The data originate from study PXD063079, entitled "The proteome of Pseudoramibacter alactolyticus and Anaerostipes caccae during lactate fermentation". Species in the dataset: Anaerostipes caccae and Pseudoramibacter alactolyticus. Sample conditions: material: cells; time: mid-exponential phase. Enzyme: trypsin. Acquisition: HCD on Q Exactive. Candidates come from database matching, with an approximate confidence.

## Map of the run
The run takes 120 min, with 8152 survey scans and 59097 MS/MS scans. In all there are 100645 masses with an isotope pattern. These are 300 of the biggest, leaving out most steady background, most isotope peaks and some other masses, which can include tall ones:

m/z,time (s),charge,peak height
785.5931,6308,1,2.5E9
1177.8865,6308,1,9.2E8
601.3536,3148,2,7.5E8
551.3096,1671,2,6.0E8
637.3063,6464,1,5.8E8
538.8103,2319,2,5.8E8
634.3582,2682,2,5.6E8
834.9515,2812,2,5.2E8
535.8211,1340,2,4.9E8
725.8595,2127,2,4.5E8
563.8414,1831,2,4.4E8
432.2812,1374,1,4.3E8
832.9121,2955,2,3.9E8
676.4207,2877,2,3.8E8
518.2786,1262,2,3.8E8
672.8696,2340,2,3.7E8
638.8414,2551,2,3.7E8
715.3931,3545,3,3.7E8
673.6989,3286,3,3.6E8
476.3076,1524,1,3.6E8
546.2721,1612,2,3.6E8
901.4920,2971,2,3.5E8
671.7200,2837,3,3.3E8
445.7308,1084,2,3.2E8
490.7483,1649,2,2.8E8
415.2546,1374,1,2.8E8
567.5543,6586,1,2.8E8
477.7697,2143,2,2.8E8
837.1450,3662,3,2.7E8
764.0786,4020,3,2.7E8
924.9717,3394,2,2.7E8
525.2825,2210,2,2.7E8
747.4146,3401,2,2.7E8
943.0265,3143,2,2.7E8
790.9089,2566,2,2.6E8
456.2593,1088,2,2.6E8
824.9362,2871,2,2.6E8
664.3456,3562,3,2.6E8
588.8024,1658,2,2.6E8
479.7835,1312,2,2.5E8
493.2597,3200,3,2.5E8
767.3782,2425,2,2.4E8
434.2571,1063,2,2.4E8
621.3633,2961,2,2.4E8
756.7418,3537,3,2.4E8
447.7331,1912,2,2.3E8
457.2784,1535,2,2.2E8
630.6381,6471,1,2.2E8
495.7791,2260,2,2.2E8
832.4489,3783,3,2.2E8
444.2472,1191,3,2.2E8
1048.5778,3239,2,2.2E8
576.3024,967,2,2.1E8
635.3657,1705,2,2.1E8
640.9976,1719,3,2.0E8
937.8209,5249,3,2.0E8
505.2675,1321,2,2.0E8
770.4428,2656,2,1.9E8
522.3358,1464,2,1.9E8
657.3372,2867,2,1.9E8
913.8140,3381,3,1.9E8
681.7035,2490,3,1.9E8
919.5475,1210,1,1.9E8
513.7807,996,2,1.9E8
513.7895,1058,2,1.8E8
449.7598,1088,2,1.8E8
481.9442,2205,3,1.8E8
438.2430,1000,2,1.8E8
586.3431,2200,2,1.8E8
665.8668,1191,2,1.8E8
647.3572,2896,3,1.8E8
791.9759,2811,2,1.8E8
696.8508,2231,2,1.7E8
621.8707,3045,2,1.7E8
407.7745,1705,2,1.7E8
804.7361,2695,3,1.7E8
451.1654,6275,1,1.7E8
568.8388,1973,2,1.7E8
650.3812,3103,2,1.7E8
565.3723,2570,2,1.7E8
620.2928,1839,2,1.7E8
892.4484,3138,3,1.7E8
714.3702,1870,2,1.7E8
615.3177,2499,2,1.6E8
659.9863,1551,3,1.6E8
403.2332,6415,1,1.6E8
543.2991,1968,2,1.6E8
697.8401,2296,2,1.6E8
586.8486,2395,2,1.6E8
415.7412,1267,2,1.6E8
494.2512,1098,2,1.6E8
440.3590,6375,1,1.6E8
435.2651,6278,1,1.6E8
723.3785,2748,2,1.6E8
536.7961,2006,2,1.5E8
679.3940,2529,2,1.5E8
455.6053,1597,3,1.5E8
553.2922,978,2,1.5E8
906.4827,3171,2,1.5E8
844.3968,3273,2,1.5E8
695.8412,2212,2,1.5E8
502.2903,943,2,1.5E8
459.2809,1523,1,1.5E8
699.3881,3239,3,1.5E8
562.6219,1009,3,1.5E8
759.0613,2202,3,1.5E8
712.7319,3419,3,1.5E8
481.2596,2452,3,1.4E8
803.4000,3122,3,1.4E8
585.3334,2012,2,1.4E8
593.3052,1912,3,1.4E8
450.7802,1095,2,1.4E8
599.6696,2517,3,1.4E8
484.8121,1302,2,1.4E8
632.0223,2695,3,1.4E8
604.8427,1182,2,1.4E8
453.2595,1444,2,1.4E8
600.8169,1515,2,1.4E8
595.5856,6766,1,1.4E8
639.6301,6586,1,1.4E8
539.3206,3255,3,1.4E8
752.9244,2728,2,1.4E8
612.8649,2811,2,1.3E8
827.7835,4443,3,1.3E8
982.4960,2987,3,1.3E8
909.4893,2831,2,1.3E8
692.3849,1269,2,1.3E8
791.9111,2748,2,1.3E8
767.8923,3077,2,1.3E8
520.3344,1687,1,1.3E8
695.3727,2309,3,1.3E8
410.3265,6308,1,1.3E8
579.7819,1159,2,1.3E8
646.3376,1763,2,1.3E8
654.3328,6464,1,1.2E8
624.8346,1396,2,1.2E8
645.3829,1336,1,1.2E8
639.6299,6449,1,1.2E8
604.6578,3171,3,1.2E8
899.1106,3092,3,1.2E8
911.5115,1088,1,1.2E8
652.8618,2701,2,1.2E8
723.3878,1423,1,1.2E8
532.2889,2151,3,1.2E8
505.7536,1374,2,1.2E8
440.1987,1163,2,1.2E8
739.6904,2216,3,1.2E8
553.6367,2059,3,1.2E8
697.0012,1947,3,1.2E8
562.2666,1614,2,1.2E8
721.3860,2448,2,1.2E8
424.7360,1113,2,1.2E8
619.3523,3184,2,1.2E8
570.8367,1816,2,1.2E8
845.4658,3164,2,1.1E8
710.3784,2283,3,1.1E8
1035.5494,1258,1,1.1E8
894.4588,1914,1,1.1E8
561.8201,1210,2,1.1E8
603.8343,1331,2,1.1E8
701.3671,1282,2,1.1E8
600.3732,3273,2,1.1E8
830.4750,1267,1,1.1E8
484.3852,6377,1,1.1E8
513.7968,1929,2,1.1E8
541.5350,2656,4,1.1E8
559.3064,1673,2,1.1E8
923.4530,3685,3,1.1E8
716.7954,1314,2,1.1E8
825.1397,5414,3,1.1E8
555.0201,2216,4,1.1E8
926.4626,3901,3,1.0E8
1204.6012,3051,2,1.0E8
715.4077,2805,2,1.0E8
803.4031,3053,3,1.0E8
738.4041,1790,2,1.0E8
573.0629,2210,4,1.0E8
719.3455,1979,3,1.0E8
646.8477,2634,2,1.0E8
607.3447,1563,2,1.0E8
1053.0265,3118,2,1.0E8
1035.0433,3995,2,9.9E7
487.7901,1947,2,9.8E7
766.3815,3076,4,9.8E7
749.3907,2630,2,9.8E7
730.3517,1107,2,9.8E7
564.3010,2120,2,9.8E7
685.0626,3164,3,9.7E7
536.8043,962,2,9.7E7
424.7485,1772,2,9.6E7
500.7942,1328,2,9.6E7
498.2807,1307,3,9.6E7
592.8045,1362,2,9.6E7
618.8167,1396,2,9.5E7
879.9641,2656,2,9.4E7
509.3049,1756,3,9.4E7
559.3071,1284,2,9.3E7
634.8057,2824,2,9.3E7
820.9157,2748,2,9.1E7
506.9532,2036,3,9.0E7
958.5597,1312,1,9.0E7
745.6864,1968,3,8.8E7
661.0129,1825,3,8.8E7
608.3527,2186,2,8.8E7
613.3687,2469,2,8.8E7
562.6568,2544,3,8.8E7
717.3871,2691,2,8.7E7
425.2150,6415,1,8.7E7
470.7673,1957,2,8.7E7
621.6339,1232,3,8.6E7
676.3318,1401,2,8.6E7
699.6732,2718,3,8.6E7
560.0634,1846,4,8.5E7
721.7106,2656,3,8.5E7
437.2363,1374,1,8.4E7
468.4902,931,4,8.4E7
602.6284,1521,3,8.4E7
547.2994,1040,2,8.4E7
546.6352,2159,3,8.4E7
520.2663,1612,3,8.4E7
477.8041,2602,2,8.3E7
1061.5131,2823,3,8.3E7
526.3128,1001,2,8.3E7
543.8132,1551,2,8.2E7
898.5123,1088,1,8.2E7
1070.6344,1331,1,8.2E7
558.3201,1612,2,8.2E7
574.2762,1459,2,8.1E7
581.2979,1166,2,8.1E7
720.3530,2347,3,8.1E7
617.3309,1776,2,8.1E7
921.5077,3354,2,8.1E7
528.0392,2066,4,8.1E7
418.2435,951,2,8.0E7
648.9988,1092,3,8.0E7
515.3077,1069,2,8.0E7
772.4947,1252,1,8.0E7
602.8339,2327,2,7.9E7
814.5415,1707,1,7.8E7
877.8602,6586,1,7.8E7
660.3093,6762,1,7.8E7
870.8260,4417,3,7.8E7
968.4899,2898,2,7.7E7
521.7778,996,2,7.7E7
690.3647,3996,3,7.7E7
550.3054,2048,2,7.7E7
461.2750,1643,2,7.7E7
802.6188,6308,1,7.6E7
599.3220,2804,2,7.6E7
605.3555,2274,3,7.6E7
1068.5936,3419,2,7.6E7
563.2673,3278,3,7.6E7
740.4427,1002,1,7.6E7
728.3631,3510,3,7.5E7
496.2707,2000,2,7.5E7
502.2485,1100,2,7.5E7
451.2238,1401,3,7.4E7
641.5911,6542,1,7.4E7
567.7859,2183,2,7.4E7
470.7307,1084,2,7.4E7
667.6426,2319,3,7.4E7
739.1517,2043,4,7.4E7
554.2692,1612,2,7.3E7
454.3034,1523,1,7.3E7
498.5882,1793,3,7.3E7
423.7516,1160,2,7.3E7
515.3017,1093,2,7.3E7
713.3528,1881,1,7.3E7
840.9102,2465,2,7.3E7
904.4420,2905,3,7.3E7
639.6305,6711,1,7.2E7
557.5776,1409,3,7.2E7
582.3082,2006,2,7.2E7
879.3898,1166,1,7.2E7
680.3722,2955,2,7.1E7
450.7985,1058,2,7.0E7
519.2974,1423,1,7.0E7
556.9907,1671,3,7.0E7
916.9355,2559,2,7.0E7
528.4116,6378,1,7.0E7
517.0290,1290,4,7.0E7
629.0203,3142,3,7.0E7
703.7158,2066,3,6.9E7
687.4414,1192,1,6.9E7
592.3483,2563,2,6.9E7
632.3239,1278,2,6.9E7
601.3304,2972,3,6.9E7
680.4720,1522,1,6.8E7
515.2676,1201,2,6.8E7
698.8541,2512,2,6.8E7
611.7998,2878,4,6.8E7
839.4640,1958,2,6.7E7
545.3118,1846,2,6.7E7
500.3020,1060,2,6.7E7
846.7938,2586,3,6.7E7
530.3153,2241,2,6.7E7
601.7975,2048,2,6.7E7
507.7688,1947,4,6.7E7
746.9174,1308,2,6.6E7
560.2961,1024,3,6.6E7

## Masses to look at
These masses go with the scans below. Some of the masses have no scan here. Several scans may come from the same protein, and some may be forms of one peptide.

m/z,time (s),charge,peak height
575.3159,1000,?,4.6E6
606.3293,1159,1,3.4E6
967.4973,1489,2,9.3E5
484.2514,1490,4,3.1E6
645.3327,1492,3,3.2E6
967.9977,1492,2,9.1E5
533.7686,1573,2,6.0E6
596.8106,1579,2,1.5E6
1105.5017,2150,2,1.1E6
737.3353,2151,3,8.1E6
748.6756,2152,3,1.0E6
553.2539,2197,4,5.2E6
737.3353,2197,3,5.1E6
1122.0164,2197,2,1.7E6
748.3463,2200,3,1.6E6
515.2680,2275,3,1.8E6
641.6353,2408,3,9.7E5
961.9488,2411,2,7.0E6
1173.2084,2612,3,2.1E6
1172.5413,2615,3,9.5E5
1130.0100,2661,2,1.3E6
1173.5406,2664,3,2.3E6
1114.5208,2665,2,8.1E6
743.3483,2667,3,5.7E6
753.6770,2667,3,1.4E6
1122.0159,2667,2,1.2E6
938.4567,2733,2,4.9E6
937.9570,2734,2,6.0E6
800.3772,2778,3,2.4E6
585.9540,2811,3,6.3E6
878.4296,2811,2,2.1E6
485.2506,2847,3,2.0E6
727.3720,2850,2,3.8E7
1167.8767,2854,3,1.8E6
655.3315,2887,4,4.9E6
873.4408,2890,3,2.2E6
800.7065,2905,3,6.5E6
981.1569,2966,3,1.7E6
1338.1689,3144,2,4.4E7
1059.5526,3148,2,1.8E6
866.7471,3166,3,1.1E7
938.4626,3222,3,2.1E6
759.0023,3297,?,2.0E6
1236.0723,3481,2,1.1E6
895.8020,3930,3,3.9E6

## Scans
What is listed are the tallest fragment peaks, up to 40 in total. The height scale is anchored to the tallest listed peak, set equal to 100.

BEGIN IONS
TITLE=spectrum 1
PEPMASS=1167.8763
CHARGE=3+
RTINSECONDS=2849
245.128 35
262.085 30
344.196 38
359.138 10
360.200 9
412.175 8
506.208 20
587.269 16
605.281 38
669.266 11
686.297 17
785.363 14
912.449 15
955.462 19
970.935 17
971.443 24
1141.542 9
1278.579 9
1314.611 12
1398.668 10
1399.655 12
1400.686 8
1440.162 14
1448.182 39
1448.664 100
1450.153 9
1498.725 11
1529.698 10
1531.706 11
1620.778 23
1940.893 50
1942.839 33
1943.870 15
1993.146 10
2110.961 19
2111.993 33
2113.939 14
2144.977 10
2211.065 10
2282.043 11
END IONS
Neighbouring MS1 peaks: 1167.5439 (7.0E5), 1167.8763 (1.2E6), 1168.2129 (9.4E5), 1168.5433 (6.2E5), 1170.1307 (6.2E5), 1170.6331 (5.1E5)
Marked peaks: y4+ 360.200, y9+ 912.449, y14+ 1398.668, y15+ 1529.698, y19+ 1940.893, y19++ 970.935, y21+ 2110.961, y26++ 1278.579, y29++ 1399.655, b2+ 262.085, b3+ 359.138, b4+ 506.208, b5+ 605.281, b29++ 1448.182, b5-H2O+ 587.269, internal PFV 344.196, y19++ isotope 971.443
Candidate: TC[Carbamidomethyl]PFVPGNASGMAVGLPEGQMGNSEVGHLNMGAGR isolated at M+2 (90%)

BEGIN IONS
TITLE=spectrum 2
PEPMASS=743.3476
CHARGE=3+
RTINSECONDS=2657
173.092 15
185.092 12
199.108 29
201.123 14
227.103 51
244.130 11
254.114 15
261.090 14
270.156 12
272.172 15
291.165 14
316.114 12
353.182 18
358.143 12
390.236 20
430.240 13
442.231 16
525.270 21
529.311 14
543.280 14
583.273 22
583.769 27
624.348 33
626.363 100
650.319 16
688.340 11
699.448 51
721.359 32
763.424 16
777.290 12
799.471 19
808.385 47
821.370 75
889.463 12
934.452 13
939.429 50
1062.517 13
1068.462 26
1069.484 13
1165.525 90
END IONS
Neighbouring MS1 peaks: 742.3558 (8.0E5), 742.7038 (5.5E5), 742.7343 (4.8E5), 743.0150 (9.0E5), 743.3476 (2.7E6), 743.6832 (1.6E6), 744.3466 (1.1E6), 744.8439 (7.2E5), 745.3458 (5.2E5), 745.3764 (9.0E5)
Marked peaks: y3+ 291.165, y4+ 390.236, y6+ 650.319, y7+ 721.359, y8+ 808.385, y9+ 939.429, y10+ 1068.462, y11+ 1165.525, y11++ 583.273, b2+ 185.092, b5+ 442.231, b6+ 543.280, b8+ 821.370, b9+ 934.452, b10+ 1062.517, b3-H2O+ 254.114, b4-H2O+ 353.182, b6-H2O+ 525.270, b7-H2O+ 688.340, a3+ 244.130, internal AT 173.092, internal PE-CO 199.108, internal PE 227.103, internal EM 261.090, internal PEM 358.143
Candidate: SPSVATYDLQPEMSAMEVGSK isolated at M+1 (99%)

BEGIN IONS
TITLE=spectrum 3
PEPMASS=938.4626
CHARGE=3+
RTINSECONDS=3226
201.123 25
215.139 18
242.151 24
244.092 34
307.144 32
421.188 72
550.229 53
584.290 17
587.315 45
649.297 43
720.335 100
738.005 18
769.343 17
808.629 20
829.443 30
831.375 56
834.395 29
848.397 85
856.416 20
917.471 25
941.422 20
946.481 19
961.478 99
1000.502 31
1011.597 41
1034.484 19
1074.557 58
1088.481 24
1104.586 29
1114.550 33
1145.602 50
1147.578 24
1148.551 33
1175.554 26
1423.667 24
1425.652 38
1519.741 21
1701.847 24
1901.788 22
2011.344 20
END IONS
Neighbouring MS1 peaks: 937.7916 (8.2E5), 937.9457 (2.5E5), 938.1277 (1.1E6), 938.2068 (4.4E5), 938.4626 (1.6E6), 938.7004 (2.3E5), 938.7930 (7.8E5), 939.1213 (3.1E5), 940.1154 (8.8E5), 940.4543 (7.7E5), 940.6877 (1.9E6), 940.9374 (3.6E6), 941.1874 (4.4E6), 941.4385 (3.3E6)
Marked peaks: y2+ 307.144, y3+ 421.188, y4+ 550.229, y5+ 649.297, y6+ 720.335, y7+ 848.397, y8+ 961.478, y9+ 1074.557, y10+ 1145.602, b2+ 215.139, b9+ 1000.502, b10+ 1147.578, b12+ 1423.667, y7-NH3+ 831.375, internal IQ 242.151, internal QD 244.092
Candidate: ITKEIQDGDFFENEALLQAVENC[Carbamidomethyl]K isolated at M+2 (98%)

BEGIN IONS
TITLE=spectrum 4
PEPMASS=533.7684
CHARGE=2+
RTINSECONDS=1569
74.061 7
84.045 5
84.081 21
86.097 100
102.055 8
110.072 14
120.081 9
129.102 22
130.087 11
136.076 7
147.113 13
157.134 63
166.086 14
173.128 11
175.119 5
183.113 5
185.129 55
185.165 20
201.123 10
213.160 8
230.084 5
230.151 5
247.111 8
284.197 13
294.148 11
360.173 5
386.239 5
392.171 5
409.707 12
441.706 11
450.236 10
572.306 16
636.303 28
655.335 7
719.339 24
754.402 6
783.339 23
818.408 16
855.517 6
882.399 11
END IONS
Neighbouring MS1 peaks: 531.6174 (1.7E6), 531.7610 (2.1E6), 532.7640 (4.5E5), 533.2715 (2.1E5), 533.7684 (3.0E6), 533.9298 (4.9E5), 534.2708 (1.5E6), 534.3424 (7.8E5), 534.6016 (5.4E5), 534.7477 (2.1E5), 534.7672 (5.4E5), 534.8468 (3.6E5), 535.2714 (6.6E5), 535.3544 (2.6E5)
Marked peaks: y1+ 147.113, y2+ 294.148, y4+ 450.236, y6+ 636.303, y7+ 783.339, y7++ 392.171, y8+ 882.399, y8++ 441.706, b2+ 185.129, b3+ 284.197, y1-H2O+ 129.102, y1-NH3+ 130.087, y2-CH4SO+ 230.151, y4-CH4SO+ 386.239, y6-CH4SO+ 572.306, y7-CH4SO+ 719.339, y7-CH4SO++ 360.173, y8-CH4SO+ 818.408, y8-CH4SO++ 409.707, a2+ 157.134, internal LV-CO 185.165, internal LV 213.160, internal VM[Oxidation] 247.111, Imm-E-H2O 84.045, Imm-K-NH3 84.081, Imm-L/I 86.097, Imm-E 102.055
Candidate: ALVM[Oxidation]GEGVM[Oxidation]K (99%)

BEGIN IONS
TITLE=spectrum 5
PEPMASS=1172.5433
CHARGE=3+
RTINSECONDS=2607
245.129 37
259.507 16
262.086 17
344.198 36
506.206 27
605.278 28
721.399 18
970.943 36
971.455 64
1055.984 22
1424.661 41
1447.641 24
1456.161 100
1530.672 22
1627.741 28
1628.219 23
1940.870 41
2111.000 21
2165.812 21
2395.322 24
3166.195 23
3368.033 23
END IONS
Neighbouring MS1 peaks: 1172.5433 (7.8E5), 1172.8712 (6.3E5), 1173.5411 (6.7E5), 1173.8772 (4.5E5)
Marked peaks: y19+ 1940.870, y19++ 970.943, y21+ 2111.000, y21++ 1055.984, y33++ 1627.741, b2+ 262.086, b4+ 506.206, b5+ 605.278, b29++ 1456.161, b29-NH3++ 1447.641, internal PF 245.129, internal PFV 344.198
Candidate: TC[Carbamidomethyl]PFVPGNASGM[Oxidation]AVGLPEGQMGNSEVGHLNMGAGR (60%)

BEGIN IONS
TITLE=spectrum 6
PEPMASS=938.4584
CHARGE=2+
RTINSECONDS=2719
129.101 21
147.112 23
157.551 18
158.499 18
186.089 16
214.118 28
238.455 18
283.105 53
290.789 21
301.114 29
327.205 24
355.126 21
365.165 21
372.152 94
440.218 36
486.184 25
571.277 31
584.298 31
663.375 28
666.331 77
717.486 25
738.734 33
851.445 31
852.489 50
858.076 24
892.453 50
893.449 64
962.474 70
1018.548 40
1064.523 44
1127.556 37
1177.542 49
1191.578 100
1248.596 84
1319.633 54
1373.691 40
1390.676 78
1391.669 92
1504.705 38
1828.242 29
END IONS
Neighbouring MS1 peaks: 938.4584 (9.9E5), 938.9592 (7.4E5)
Marked peaks: y1+ 147.112, y8+ 962.474, y11+ 1248.596, y12+ 1319.633, y13+ 1390.676, b3+ 301.114, b4+ 372.152, y1-H2O+ 129.101, b3-H2O+ 283.105, b4-NH3+ 355.126, internal AAA 214.118, internal AIAA 327.205, y13+ isotope 1391.669
Candidate: EGNAIAAANTPVMDELMK isolated at M+1 (90%)

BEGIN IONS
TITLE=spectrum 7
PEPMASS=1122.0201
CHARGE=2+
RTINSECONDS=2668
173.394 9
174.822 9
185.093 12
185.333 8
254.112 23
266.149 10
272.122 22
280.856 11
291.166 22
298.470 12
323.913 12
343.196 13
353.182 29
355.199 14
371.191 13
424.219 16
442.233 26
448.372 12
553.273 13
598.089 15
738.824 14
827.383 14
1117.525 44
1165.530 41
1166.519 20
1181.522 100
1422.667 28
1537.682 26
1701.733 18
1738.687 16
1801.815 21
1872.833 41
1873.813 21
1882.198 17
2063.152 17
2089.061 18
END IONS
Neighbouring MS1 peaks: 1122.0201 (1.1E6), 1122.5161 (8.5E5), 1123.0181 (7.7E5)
Marked peaks: y3+ 291.166, y11+ 1181.522, y13+ 1422.667, y14+ 1537.682, y16+ 1801.815, y17+ 1872.833, b2+ 185.093, b3+ 272.122, b4+ 371.191, b5+ 442.233, y11-CH4SO+ 1117.525, b3-H2O+ 254.112, b4-H2O+ 353.182, b5-H2O+ 424.219, a4+ 343.196, internal PSVA 355.199
Candidate: SPSVATYDLQPEMSAM[Oxidation]EVGSK (45%); SPSVATYDLQPEM[Oxidation]SAMEVGSK (45%)
The site of the modification is ambiguous.

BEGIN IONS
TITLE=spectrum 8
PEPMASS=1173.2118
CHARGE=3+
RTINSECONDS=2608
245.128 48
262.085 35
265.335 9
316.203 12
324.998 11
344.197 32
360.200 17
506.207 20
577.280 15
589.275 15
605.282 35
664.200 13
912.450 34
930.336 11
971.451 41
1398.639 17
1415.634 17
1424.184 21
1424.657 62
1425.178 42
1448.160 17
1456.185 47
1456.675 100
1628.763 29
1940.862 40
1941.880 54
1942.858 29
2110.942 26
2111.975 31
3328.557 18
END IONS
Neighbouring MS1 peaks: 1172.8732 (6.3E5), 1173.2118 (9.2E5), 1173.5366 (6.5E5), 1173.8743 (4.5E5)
Marked peaks: y4+ 360.200, y9+ 912.450, y14+ 1398.639, y19+ 1940.862, y21+ 2110.942, b2+ 262.085, b4+ 506.207, b5+ 605.282, b29++ 1456.185, a5+ 577.280, internal PFV 344.197, b29++ isotope 1456.675, y19+ isotope 1941.880
Candidate: TC[Carbamidomethyl]PFVP[Oxidation]GNASGMAVGLPEGQMGNSEVGHLNMGAGR isolated at M+2 (50%); TC[Carbamidomethyl]PFVPGNASGM[Oxidation]AVGLPEGQMGNSEVGHLNMGAGR isolated at M+2 (35%)
The site of the modification is ambiguous.

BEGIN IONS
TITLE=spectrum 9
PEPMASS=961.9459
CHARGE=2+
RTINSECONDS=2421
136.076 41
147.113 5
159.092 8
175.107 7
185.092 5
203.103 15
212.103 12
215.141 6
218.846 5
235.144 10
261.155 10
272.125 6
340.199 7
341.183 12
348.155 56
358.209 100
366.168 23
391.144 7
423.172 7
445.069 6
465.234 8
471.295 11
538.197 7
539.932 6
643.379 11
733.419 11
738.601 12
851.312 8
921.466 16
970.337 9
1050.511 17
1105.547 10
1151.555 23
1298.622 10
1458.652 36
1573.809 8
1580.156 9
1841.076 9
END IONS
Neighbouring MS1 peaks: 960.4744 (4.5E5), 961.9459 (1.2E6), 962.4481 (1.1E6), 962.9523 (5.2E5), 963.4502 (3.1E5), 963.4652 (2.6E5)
Marked peaks: y1+ 147.113, y2+ 261.155, y3+ 358.209, y4+ 471.295, y6+ 643.379, y8+ 921.466, y9+ 1050.511, y10+ 1151.555, y11+ 1298.622, y12+ 1458.652, b2+ 203.103, b3+ 366.168, b4+ 465.234, y3-H2O+ 340.199, y3-NH3+ 341.183, b2-H2O+ 185.092, b3-H2O+ 348.155, a2+ 175.107, internal PN 212.103, internal TI 215.141, internal YVC[Carbamidomethyl] 423.172, internal C[Carbamidomethyl]FTE 538.197, Imm-Y 136.076
Candidate: TTYVC[Carbamidomethyl]FTEYDATIPNK (99%)

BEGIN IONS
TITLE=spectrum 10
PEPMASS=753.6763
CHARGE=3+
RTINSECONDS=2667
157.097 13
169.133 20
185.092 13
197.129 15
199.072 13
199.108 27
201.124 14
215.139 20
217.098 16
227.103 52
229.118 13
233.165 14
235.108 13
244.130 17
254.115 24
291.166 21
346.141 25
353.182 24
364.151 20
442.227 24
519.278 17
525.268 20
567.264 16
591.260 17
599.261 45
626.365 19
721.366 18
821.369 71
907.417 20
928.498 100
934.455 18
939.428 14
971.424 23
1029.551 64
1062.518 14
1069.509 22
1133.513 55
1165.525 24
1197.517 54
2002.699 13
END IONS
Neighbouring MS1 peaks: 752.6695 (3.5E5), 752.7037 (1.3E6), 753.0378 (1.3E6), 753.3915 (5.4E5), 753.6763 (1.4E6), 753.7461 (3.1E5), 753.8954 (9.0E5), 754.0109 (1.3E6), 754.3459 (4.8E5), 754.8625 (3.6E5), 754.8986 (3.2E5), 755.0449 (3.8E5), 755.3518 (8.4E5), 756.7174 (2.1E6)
Marked peaks: y3+ 291.166, y5+ 519.278, y9+ 971.424, y11+ 1197.517, y11++ 599.261, b2+ 185.092, b5+ 442.227, b8+ 821.369, b9+ 934.455, b10+ 1062.518, y9-CH4SO+ 907.417, y11-CH4SO+ 1133.513, y11-CH4SO++ 567.264, b3-H2O+ 254.115, b4-H2O+ 353.182, b6-H2O+ 525.268, a2+ 157.097, a3+ 244.130
Candidate: SPSVATYDLQPEM[Oxidation]SAM[Oxidation]EVGSK (90%)

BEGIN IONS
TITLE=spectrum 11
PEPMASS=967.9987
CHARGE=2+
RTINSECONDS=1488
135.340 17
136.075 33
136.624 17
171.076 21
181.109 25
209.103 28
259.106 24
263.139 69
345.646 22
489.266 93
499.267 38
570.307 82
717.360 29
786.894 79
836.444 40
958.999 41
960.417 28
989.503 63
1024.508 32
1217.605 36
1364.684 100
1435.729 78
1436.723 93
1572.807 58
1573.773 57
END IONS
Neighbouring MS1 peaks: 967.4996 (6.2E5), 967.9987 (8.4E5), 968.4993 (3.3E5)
Marked peaks: y5+ 489.266, y10+ 989.503, y12+ 1217.605, y13+ 1364.684, y14+ 1435.729, y15+ 1572.807, y15++ 786.894, b2+ 263.139, b4+ 499.267, b5+ 570.307, b6+ 717.360, internal HA-CO 181.109, internal HA 209.103, Imm-Y 136.075, y14+ isotope 1436.723
Candidate: VYVHAFLDGRDTAPTSGK isolated at M+1 (90%)

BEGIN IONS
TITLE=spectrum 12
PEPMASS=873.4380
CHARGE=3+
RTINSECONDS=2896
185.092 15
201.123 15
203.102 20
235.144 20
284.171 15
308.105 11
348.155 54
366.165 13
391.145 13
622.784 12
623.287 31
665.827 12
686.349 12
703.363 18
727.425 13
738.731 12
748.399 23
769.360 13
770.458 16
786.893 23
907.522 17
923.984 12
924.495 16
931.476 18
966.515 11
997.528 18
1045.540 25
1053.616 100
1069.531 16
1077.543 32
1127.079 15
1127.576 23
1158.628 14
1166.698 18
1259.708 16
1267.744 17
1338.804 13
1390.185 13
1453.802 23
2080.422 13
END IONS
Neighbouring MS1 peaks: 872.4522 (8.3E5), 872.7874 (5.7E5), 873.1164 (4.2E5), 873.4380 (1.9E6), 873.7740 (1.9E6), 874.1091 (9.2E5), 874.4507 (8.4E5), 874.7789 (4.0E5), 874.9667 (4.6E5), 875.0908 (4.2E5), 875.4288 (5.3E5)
Relative to scan 9, this peptide measures about 695.41 Da heavier. Shared peaks include that scan's b2+ and b3+. Moved by the same mass: that scan's y3+ to 1053.616 (y9+ here), y4+ to 1166.698 (y10+ here), y6+ to 1338.804 (y12+ here).
Marked peaks: y2+ 284.171, y9+ 1053.616, y10+ 1166.698, y11+ 1267.744, y12+ 1338.804, y13+ 1453.802, y13++ 727.425, y16++ 923.984, y17++ 997.528, y18++ 1077.543, y19++ 1127.079, b2+ 203.102, b3+ 366.165, b2-H2O+ 185.092, b3-H2O+ 348.155, internal C[Carbamidomethyl]F 308.105, y19++ isotope 1127.576
Candidate: TTYVC[Carbamidomethyl]FTEYDATIPNKLVAFHK (99%)

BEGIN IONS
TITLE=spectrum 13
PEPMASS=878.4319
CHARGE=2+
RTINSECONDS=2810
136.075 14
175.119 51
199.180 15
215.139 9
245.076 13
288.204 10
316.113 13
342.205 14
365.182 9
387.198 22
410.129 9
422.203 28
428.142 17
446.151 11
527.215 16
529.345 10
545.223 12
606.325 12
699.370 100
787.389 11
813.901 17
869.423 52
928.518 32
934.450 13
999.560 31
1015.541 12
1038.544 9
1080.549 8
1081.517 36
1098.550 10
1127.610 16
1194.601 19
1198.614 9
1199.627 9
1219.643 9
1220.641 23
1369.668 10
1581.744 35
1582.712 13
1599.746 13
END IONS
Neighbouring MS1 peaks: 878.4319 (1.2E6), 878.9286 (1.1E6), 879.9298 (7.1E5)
Marked peaks: y1+ 175.119, y3+ 387.198, y8+ 1098.550, y9++ 606.325, y11++ 699.370, y13++ 813.901, b4+ 446.151, b5+ 545.223, b11+ 1369.668, b13+ 1581.744, y6-NH3+ 787.389, y7-NH3+ 934.450, y8-H2O+ 1080.549, y8-NH3+ 1081.517, y9-NH3+ 1194.601, b4-H2O+ 428.142, b5-H2O+ 527.215, parent-H2O++ 869.423
Candidate: ENDSVIFFNFRPDR (99%)

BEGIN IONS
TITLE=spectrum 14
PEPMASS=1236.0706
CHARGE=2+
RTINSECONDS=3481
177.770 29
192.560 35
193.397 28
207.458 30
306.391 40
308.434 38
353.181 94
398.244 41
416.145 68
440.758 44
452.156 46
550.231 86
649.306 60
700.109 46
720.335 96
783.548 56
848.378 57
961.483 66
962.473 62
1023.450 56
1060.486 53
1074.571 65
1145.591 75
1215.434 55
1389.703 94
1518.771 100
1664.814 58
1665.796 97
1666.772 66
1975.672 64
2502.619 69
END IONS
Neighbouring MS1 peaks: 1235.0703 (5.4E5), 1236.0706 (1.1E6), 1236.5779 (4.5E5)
Marked peaks: y4+ 550.231, y5+ 649.306, y6+ 720.335, y7+ 848.378, y8+ 961.483, y9+ 1074.571, y10+ 1145.591, y14+ 1664.814, b3-H2O+ 353.181, internal QDGD 416.145
Candidate: EIQDGDFFENEALLQAVENC[Carbamidomethyl]K isolated at M+2 (85%)

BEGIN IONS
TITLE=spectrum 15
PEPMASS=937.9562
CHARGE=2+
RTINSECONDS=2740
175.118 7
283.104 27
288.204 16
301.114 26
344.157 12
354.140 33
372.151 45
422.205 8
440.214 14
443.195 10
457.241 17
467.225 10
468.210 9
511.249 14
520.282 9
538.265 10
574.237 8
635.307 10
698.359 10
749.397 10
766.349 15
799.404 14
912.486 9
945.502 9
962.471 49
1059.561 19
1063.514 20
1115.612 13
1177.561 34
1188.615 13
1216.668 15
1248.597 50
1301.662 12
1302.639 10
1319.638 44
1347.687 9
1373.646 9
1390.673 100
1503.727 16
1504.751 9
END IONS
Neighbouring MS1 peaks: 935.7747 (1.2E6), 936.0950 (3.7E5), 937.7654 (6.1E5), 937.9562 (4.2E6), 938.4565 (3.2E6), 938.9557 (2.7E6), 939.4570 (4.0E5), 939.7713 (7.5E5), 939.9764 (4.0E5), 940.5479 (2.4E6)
Marked peaks: y4+ 520.282, y5+ 635.307, y6+ 766.349, y8+ 962.471, y9+ 1063.514, y10+ 1177.561, y11+ 1248.597, y12+ 1319.638, y13+ 1390.673, b3+ 301.114, b4+ 372.151, y13-NH3+ 1373.646, b3-H2O+ 283.104, b4-H2O+ 354.140, b5-H2O+ 467.225, b5-NH3+ 468.210, b6-H2O+ 538.265, a4+ 344.157, internal PVMD 443.195
Candidate: EGNAIAAANTPVMDELMK (99%)

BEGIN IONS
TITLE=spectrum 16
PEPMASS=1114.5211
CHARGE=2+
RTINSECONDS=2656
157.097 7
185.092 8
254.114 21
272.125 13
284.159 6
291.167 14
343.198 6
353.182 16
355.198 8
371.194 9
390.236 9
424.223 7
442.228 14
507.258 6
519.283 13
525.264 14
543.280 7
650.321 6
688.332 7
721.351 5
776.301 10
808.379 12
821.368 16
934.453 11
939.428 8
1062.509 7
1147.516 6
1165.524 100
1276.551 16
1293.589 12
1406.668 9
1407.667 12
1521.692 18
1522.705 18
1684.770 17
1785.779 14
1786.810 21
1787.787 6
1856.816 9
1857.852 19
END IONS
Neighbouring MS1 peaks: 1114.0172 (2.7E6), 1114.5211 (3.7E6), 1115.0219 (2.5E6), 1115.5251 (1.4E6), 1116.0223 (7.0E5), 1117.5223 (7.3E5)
Marked peaks: y3+ 291.167, y4+ 390.236, y5+ 519.283, y6+ 650.321, y7+ 721.351, y8+ 808.379, y9+ 939.428, y11+ 1165.524, y12+ 1293.589, y13+ 1406.668, y14+ 1521.692, y15+ 1684.770, y16+ 1785.779, y17+ 1856.816, b2+ 185.092, b3+ 272.125, b4+ 371.194, b5+ 442.228, b6+ 543.280, b8+ 821.368, b9+ 934.453, b10+ 1062.509, y11-H2O+ 1147.516, y12-NH3+ 1276.551, b3-H2O+ 254.114, b4-H2O+ 353.182, b5-H2O+ 424.223, b6-H2O+ 525.264, b7-H2O+ 688.332, a2+ 157.097, a4+ 343.198, internal PSV 284.159, internal PSVA 355.198, y13+ isotope 1407.667, y14+ isotope 1522.705
Candidate: SPSVATYDLQPEMSAMEVGSK isolated at M+1 (99%)

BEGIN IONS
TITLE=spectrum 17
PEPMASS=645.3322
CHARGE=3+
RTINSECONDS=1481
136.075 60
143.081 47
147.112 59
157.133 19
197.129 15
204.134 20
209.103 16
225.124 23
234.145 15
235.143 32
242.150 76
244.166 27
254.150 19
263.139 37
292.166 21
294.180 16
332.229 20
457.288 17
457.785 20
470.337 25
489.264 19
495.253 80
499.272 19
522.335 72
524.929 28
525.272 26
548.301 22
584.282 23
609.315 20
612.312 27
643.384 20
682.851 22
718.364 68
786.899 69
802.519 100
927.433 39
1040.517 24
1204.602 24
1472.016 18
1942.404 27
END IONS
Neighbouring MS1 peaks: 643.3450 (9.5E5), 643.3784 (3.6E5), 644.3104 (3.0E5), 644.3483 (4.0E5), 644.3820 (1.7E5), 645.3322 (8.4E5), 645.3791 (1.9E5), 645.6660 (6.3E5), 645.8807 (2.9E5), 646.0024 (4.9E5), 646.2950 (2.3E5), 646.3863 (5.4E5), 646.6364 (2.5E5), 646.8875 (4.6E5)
Marked peaks: y1+ 147.112, y2+ 204.134, y5+ 489.264, y10++ 495.253, y12++ 609.315, y13++ 682.851, y14++ 718.364, y15++ 786.899, y15+++ 524.929, y17+++ 612.312, b2+ 263.139, b4+ 499.272, a2+ 235.143, Imm-Y 136.075
Candidate: VYVHAFLDGRDTAPTSGK (99%)

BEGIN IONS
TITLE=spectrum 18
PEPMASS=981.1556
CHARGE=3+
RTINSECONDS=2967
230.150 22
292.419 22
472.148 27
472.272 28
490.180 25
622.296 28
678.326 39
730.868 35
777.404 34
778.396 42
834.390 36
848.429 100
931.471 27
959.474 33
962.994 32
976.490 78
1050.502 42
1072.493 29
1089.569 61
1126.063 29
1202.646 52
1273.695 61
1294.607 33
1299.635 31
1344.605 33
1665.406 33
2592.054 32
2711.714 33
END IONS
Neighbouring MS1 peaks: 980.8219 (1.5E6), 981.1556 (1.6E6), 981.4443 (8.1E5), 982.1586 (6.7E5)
Marked peaks: y5+ 678.326, y6+ 777.404, y7+ 848.429, y8+ 976.490, y9+ 1089.569, y10+ 1202.646, y11+ 1273.695, b4+ 472.272, b11+ 1294.607, y8-NH3+ 959.474, internal TK 230.150
Candidate: ITKEIQDGDFFENEALLQAVENC[Carbamidomethyl]KK isolated at M+2 (70%); ITKEIQDGDFFEN[Deamidated]EALLQAVENC[Carbamidomethyl]KK isolated at M+1 (10%); ITKEIQ[Deamidated]DGDFFENEALLQAVENC[Carbamidomethyl]KK isolated at M+1 (10%)
Either deamidation, or the instrument picked a heavier isotope.

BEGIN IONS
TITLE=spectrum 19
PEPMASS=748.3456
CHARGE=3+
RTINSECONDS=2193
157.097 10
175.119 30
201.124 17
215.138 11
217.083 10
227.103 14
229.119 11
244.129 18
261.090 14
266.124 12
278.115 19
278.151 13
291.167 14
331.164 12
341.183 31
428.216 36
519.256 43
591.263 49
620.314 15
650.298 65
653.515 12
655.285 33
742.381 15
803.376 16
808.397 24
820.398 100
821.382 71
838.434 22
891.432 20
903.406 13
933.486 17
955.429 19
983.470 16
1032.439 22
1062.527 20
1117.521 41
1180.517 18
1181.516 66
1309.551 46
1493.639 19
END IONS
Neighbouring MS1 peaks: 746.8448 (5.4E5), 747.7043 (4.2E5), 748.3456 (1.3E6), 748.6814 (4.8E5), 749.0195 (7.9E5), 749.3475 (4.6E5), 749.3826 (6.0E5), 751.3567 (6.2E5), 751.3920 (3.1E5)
Marked peaks: y1+ 175.119, y4+ 519.256, y5+ 650.298, y7+ 820.398, y8+ 933.486, y9+ 1062.527, b2+ 278.115, b9+ 1180.517, b10+ 1309.551, b10++ 655.285, y7-NH3+ 803.376, b2-NH3+ 261.090, b9+ isotope 1181.516
Candidate: YNLTRQEC[Carbamidomethyl]DEIAVMSQER isolated at M+1 (90%)

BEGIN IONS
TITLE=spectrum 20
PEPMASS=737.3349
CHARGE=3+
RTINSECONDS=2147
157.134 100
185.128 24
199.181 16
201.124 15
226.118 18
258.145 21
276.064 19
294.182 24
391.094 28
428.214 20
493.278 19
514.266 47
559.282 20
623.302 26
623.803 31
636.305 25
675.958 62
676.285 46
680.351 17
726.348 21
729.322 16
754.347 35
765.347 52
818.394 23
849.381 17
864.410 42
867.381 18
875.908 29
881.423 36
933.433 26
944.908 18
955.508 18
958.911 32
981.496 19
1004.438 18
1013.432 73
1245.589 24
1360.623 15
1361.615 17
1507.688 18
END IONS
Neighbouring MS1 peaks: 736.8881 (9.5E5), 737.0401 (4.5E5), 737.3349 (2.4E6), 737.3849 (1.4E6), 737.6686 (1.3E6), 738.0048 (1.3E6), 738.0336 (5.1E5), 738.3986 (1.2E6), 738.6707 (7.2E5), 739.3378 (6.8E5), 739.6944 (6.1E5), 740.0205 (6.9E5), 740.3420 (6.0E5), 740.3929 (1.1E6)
Marked peaks: y2+ 294.182, y4+ 514.266, y6+ 726.348, y10+ 1245.589, y10++ 623.302, y11+ 1360.623, y12+ 1507.688, y12++ 754.347, y13++ 818.394, y14++ 875.908, y16++ 1013.432, y16+++ 675.958, b2+ 185.128, b16++ 958.911, y16-H2O++ 1004.438, a2+ 157.134, internal C[Carbamidomethyl]D 276.064, internal C[Carbamidomethyl]DD 391.094, y10++ isotope 623.803, y11+ isotope 1361.615
Candidate: AIC[Carbamidomethyl]DDKFDSFERPN[Deamidated]GYFK (98%)

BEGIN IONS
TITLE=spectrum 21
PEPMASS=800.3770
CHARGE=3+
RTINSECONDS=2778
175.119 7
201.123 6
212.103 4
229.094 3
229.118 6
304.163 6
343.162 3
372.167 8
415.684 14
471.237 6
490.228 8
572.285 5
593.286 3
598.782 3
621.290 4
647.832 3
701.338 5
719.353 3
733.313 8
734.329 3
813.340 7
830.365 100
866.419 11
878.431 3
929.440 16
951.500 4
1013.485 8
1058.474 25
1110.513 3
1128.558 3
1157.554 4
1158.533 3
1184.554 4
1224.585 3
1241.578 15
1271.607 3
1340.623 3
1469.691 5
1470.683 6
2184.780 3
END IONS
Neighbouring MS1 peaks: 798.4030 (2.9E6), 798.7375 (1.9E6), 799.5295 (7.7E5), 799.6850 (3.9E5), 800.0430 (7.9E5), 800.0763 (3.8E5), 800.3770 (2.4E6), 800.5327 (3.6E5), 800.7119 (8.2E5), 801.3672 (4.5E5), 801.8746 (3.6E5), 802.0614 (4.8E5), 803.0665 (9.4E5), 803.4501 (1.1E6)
Marked peaks: y1+ 175.119, y2+ 304.163, y4+ 490.228, y6+ 733.313, y7+ 830.365, y7++ 415.684, y8+ 929.440, y9+ 1058.474, y10+ 1157.554, y12+ 1271.607, b3+ 372.167, b4+ 471.237, b5+ 572.285, b6+ 719.353, b7+ 866.419, b8+ 1013.485, b10+ 1184.554, b11+ 1241.578, b11++ 621.290, b13+ 1469.691, y7-NH3+ 813.340, y11-H2O++ 598.782, b6-H2O+ 701.338, b9-NH3+ 1110.513, internal VT 201.123, internal PN 212.103, internal NGG 229.094, internal VE 229.118, internal GGVE 343.162, b13+ isotope 1470.683
Candidate: YAHVTFFFNGGVEVPNEGEER isolated at M+1 (99%)

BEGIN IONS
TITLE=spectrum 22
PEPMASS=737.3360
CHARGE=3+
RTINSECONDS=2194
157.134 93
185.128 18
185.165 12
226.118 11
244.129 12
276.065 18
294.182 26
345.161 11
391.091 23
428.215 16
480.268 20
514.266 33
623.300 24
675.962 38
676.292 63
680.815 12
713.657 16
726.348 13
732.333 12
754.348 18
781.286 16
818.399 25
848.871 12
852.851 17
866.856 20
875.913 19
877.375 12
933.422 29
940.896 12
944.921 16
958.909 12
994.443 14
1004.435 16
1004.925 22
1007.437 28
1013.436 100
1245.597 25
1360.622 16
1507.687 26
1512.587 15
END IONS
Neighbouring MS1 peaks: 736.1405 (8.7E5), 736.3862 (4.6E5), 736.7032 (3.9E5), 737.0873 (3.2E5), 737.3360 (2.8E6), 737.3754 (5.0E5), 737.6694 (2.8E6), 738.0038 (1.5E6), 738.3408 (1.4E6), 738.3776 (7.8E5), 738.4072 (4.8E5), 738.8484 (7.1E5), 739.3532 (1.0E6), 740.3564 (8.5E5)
Same precursor as scan 20. Shared peaks include that scan's y10++, y11+, y12+, y12++, y13++, y14++, y16++ and y16+++.
Marked peaks: y2+ 294.182, y4+ 514.266, y6+ 726.348, y10+ 1245.597, y10++ 623.300, y11+ 1360.622, y11++ 680.815, y12+ 1507.687, y12++ 754.348, y13++ 818.399, y14++ 875.913, y15++ 933.422, y16++ 1013.436, y16+++ 675.962, y17+++ 713.657, b2+ 185.128, b3+ 345.161, b14++ 848.871, b15++ 877.375, b16++ 958.909, y16-H2O++ 1004.435, y16-NH3++ 1004.925, a2+ 157.134, internal DK 244.129, internal C[Carbamidomethyl]D 276.065, internal C[Carbamidomethyl]DD 391.091, y16+++ isotope 676.292
Candidate: AIC[Carbamidomethyl]DDKFDSFERPN[Deamidated]GYFK (98%)

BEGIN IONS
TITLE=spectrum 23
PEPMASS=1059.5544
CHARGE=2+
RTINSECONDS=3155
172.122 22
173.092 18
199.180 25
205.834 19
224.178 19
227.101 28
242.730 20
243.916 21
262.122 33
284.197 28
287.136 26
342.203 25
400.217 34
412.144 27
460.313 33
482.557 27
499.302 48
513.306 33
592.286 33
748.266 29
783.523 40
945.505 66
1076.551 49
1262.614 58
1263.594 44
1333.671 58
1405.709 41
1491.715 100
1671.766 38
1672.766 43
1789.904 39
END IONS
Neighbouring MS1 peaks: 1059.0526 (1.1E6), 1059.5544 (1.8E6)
Marked peaks: no assignments
Candidate: unknown

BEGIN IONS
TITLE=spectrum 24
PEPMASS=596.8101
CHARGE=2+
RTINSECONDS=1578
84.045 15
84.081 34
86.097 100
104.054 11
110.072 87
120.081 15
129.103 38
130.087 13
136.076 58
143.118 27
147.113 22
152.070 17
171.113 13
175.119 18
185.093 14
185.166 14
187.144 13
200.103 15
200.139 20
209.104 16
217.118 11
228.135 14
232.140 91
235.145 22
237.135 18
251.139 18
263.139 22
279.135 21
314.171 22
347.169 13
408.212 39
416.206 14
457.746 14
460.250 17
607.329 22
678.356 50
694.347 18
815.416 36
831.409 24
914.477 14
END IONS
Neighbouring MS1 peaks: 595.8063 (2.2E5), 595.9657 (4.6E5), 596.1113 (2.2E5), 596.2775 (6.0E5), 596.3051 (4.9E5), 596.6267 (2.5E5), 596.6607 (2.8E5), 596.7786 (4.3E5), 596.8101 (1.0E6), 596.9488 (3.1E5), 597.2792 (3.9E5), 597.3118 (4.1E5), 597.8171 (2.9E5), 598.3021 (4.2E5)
Marked peaks: no assignments
Candidate: none found

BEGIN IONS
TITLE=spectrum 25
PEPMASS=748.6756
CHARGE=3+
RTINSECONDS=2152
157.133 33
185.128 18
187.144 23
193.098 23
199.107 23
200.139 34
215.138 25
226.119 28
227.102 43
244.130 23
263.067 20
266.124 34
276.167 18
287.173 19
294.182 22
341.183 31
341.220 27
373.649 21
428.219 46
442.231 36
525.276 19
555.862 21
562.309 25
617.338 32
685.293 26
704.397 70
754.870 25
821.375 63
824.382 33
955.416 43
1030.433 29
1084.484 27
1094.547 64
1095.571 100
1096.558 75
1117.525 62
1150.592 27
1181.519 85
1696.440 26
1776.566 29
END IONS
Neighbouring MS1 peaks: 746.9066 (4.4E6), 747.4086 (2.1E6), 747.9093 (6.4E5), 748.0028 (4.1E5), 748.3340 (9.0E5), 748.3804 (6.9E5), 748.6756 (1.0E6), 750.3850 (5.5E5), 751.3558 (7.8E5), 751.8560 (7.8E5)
Marked peaks: y8+ 824.382, y9+ 955.416, y10+ 1084.484, y11+ 1181.519, b5+ 442.231, b8+ 821.375, y11-CH4SO+ 1117.525, b6-H2O+ 525.276, a3+ 244.130
Candidate: SPSVATYDLQ[Deamidated]PEMSAM[Oxidation]EVGSK (65%); SPSVATYDLQPEMSAM[Oxidation]EVGSK isolated at M+1 (20%)
Either deamidation, or the instrument picked a heavier isotope.

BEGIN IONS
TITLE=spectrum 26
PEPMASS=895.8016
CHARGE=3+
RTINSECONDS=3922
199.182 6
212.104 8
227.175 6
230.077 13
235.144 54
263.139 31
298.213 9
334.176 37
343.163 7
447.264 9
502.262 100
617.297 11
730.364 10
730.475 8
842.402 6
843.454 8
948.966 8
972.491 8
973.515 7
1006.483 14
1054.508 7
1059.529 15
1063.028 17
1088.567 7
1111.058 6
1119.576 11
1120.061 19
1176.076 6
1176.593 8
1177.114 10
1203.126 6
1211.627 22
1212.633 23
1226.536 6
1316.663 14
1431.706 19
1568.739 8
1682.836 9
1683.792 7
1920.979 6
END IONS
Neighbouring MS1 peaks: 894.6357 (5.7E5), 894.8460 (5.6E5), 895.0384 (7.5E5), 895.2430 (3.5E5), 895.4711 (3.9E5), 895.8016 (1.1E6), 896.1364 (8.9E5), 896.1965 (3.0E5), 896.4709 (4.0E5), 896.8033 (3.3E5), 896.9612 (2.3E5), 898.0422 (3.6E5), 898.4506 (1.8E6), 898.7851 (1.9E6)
Marked peaks: no assignments
Candidate: no peptide assigned

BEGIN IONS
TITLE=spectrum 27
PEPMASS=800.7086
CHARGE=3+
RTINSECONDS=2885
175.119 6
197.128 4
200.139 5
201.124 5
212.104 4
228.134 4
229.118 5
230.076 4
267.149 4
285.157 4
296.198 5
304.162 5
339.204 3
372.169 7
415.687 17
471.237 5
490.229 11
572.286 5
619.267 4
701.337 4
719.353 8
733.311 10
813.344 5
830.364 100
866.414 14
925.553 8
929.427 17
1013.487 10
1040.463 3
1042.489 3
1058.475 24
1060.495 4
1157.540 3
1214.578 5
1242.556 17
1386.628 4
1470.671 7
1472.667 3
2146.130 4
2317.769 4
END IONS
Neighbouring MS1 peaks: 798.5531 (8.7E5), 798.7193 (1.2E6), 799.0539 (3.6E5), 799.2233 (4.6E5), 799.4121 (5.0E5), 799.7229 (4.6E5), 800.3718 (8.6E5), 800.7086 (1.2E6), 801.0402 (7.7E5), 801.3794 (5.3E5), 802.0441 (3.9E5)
Marked peaks: y1+ 175.119, y2+ 304.162, y4+ 490.229, y5+ 619.267, y6+ 733.311, y7+ 830.364, y7++ 415.687, y8+ 929.427, y9+ 1058.475, y10+ 1157.540, y11+ 1214.578, y13+ 1386.628, b3+ 372.169, b4+ 471.237, b5+ 572.286, b6+ 719.353, b7+ 866.414, b8+ 1013.487, b11+ 1242.556, b13+ 1470.671, y7-NH3+ 813.344, y9-H2O+ 1040.463, b6-H2O+ 701.337, internal VP 197.128, internal VT 201.124, internal PN 212.104, internal VE 229.118, internal N[Deamidated]GG 230.076
Candidate: YAHVTFFFN[Deamidated]GGVEVPNEGEER isolated at M+1 (90%)

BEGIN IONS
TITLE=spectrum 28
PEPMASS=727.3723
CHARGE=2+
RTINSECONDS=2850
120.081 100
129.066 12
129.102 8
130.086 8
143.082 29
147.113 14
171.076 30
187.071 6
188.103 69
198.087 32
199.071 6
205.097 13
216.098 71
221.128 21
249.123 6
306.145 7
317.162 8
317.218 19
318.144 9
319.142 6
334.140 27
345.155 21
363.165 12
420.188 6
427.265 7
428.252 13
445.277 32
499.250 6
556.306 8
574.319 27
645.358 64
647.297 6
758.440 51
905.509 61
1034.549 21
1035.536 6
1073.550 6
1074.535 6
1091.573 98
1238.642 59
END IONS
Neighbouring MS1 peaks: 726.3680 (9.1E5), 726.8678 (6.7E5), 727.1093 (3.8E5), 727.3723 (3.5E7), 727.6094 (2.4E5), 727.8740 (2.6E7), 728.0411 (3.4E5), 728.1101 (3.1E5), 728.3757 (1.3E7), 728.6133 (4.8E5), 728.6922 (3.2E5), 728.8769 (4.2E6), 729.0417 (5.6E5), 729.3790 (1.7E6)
Marked peaks: y1+ 147.113, y3+ 317.218, y4+ 445.277, y5+ 574.319, y6+ 645.358, y7+ 758.440, y8+ 905.509, y9+ 1034.549, y10+ 1091.573, y11+ 1238.642, b2+ 216.098, b3+ 363.165, b4+ 420.188, y1-H2O+ 129.102, y1-NH3+ 130.086, y4-H2O+ 427.265, y4-NH3+ 428.252, y5-H2O+ 556.306, b2-H2O+ 198.087, b2-NH3+ 199.071, b3-H2O+ 345.155, a2+ 188.103, internal GE 187.071, internal FG 205.097, internal TF-CO 221.128, internal TF 249.123, internal TFG 306.145, internal FGE 334.140, Imm-F 120.081
Candidate: NTFGEFLAEQGLK (99%)

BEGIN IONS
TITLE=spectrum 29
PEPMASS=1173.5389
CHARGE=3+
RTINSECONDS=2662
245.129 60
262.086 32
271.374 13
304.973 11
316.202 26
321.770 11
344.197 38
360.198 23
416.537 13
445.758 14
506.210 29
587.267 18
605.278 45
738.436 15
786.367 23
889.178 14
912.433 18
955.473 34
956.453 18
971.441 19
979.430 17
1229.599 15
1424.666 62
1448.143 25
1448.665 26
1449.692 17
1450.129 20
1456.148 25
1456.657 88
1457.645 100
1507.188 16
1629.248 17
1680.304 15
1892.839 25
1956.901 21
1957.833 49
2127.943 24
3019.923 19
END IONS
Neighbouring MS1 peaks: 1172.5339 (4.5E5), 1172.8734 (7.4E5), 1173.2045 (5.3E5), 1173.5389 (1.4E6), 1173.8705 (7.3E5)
Marked peaks: y4+ 360.198, y9+ 912.433, y19+ 1957.833, y19++ 979.430, y21+ 2127.943, b2+ 262.086, b4+ 506.210, b5+ 605.278, b29++ 1456.657, b5-H2O+ 587.267, b29-NH3++ 1448.143, internal PFV 344.197
Candidate: TC[Carbamidomethyl]PFVPGNASGMAVGLPEGQM[Oxidation]GN[Deamidated]SEVGHLNMGAGR isolated at M+2 (30%); TC[Carbamidomethyl]PFVPGNASGMAVGLPEGQM[Oxidation]GNSEVGHLN[Deamidated]MGAGR isolated at M+2 (15%); TC[Carbamidomethyl]PFVPGNASGMAVGLPEGQ[Deamidated]M[Oxidation]GNSEVGHLNMGAGR isolated at M+2 (10%)

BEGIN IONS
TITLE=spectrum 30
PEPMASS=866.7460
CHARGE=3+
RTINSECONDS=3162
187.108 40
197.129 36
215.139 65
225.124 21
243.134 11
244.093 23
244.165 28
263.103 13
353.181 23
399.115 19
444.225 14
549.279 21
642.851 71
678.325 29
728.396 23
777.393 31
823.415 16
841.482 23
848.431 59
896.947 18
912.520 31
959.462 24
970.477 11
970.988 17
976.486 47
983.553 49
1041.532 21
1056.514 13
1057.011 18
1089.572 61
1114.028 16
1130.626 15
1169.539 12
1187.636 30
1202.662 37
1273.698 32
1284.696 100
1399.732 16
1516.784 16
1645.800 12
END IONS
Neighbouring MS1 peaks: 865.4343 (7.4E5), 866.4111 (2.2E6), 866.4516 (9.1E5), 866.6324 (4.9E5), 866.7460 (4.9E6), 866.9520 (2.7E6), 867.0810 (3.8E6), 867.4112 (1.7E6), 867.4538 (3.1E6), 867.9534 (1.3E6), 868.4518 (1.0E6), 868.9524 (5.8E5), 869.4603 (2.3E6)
Marked peaks: y4+ 549.279, y5+ 678.325, y6+ 777.393, y7+ 848.431, y8+ 976.486, y9+ 1089.572, y10+ 1202.662, y11+ 1273.698, y13+ 1516.784, y14+ 1645.800, y14++ 823.415, y15++ 896.947, y16++ 970.477, y18++ 1056.514, y19++ 1114.028, b2+ 243.134, y8-NH3+ 959.462, y20-NH3++ 1169.539, b2-H2O+ 225.124, b3-H2O+ 353.181, a2+ 215.139, internal QD 244.093, internal DF 263.103, y18++ isotope 1057.011
Candidate: EIQDGDFFENEALLQAVENC[Carbamidomethyl]KK isolated at M+1 (99%)

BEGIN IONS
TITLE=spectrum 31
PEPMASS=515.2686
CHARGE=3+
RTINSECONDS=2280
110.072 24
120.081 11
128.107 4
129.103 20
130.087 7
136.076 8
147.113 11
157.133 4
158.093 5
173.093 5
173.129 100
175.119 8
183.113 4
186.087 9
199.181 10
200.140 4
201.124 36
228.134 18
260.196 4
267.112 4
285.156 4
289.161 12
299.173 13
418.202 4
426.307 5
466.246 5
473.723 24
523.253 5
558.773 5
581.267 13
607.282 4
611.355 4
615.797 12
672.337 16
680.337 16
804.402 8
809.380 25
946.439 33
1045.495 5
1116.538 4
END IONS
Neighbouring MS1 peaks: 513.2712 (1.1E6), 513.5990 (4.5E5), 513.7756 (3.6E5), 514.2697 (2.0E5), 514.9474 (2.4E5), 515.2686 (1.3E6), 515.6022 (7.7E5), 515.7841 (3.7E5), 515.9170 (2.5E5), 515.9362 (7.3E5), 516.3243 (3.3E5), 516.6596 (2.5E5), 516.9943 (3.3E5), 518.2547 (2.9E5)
Marked peaks: y1+ 175.119, y2+ 289.161, y3+ 418.202, y4+ 581.267, y5+ 680.337, y6+ 809.380, y7+ 946.439, y7++ 473.723, y8+ 1045.495, y8++ 523.253, y9+ 1116.538, y9++ 558.773, y10++ 615.797, y11++ 672.337, b2+ 201.124, y1-NH3+ 158.093, y10-NH3++ 607.282, b2-H2O+ 183.113, a2+ 173.129, internal NA 186.087, internal LN-CO 200.140, internal LN 228.134, internal NAV 285.156, internal LNA 299.173, Imm-H 110.072, Imm-Y 136.076
Candidate: SLLNAVHEVYENR (99%)

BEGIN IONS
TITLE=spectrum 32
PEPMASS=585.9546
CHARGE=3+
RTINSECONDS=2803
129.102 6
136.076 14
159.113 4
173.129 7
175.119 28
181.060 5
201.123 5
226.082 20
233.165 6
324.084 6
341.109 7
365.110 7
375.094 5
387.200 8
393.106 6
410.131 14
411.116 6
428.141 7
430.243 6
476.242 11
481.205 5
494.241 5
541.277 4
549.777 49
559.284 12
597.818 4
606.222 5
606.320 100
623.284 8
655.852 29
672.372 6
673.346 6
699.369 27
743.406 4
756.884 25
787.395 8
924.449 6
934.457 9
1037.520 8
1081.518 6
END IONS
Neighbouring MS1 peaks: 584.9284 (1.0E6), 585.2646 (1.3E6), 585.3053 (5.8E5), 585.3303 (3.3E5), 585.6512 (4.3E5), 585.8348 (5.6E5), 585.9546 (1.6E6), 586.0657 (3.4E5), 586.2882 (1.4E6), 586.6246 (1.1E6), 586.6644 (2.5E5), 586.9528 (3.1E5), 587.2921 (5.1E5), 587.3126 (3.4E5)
The same neutral mass as scan 13, at another charge and at about the same time. The peaks in common include that scan's y1+, y3+, y9++ and y11++.
Marked peaks: y1+ 175.119, y3+ 387.200, y7++ 476.242, y8++ 549.777, y9++ 606.320, y10++ 655.852, y11++ 699.369, y12++ 756.884, y5-NH3+ 673.346, y7-NH3+ 934.457, y8-NH3+ 1081.518, b2-H2O+ 226.082, b3-H2O+ 341.109, b4-H2O+ 428.141
Candidate: ENDSVIFFNFRPDR (99%)

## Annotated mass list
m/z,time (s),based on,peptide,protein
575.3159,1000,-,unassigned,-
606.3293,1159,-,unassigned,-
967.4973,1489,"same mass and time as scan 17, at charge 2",VYVHAFLDGRDTAPTSGK,gpmI
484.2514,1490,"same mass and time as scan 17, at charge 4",VYVHAFLDGRDTAPTSGK,gpmI
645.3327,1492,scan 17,VYVHAFLDGRDTAPTSGK,gpmI
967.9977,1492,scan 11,VYVHAFLDGRDTAPTSGK isolated at M+1,gpmI
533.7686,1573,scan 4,ALVM[Oxidation]GEGVM[Oxidation]K,gpmI
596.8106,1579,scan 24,unassigned,-
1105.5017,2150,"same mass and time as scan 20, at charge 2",AIC[Carbamidomethyl]DDKFDSFERPN[Deamidated]GYFK,gpmI
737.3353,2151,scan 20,AIC[Carbamidomethyl]DDKFDSFERPN[Deamidated]GYFK,gpmI
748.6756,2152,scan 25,SPSVATYDLQ[Deamidated]PEMSAM[Oxidation]EVGSK (uncertain),gpmI
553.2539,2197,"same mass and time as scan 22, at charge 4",AIC[Carbamidomethyl]DDKFDSFERPN[Deamidated]GYFK,gpmI
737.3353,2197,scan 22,AIC[Carbamidomethyl]DDKFDSFERPN[Deamidated]GYFK,gpmI
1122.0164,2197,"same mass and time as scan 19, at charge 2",YNLTRQEC[Carbamidomethyl]DEIAVMSQER isolated at M+1,Acetyl-CoA acetyltransferase (E6MHW2)
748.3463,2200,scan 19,YNLTRQEC[Carbamidomethyl]DEIAVMSQER isolated at M+1,Acetyl-CoA acetyltransferase (E6MHW2)
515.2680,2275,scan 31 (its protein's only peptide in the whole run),SLLNAVHEVYENR,murG (rests on one peptide)
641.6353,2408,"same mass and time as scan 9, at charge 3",TTYVC[Carbamidomethyl]FTEYDATIPNK,gpmI
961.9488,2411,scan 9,TTYVC[Carbamidomethyl]FTEYDATIPNK,gpmI
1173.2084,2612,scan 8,TC[Carbamidomethyl]PFVP[Oxidation]GNASGMAVGLPEGQMGNSEVGHLNMGAGR isolated at M+2 (site uncertain),gpmI
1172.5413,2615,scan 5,TC[Carbamidomethyl]PFVPGNASGM[Oxidation]AVGLPEGQMGNSEVGHLNMGAGR (uncertain),"gpmI, if the peptide is right"
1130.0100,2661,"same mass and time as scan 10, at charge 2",SPSVATYDLQPEM[Oxidation]SAM[Oxidation]EVGSK,gpmI
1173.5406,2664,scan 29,TC[Carbamidomethyl]PFVPGNASGMAVGLPEGQM[Oxidation]GN[Deamidated]SEVGHLNMGAGR isolated at M+2 (only a guess),"gpmI, if the peptide is right"
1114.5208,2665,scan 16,SPSVATYDLQPEMSAMEVGSK isolated at M+1,gpmI
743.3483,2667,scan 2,SPSVATYDLQPEMSAMEVGSK isolated at M+1,gpmI
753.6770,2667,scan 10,SPSVATYDLQPEM[Oxidation]SAM[Oxidation]EVGSK,gpmI
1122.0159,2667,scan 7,SPSVATYDLQPEMSAM[Oxidation]EVGSK (site uncertain),gpmI
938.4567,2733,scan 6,EGNAIAAANTPVMDELMK isolated at M+1,gpmI
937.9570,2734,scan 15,EGNAIAAANTPVMDELMK,gpmI
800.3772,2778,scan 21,YAHVTFFFNGGVEVPNEGEER isolated at M+1,gpmI
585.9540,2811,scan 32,ENDSVIFFNFRPDR,gpmI
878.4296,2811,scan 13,ENDSVIFFNFRPDR,gpmI
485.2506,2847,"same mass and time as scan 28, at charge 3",NTFGEFLAEQGLK,gpmI
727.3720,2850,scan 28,NTFGEFLAEQGLK,gpmI
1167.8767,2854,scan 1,TC[Carbamidomethyl]PFVPGNASGMAVGLPEGQMGNSEVGHLNMGAGR isolated at M+2,gpmI
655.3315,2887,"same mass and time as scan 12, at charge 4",TTYVC[Carbamidomethyl]FTEYDATIPNKLVAFHK,gpmI
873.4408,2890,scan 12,TTYVC[Carbamidomethyl]FTEYDATIPNKLVAFHK,gpmI
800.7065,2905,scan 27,YAHVTFFFN[Deamidated]GGVEVPNEGEER isolated at M+1,gpmI
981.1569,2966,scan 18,ITKEIQDGDFFENEALLQAVENC[Carbamidomethyl]KK isolated at M+2 (uncertain),gpmI
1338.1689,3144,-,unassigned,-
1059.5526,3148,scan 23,unassigned,-
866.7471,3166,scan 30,EIQDGDFFENEALLQAVENC[Carbamidomethyl]KK isolated at M+1,gpmI
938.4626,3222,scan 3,ITKEIQDGDFFENEALLQAVENC[Carbamidomethyl]K isolated at M+2,gpmI
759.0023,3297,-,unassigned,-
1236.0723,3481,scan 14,EIQDGDFFENEALLQAVENC[Carbamidomethyl]K isolated at M+2,gpmI
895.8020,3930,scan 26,unassigned,-

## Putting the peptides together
- Scans 1, 2, 3, 4, 6, 7, 8, 9, 10, 11, 12, 13, 14, 15, 16, 17, 18, 20, 21, 22, 25, 27, 28, 30 and 32: 15 peptides of 2,3-bisphosphoglycerate-independent phosphoglycerate mutase (gpmI, B0MGC9, Anaerostipes caccae). These scans cover residues 28-80, 89-113, 151-168, 211-220, 257-270, 277-316, 321-333, 343-363 and 368-388 of its 520 residues. Scans 5 and 29 may belong here too.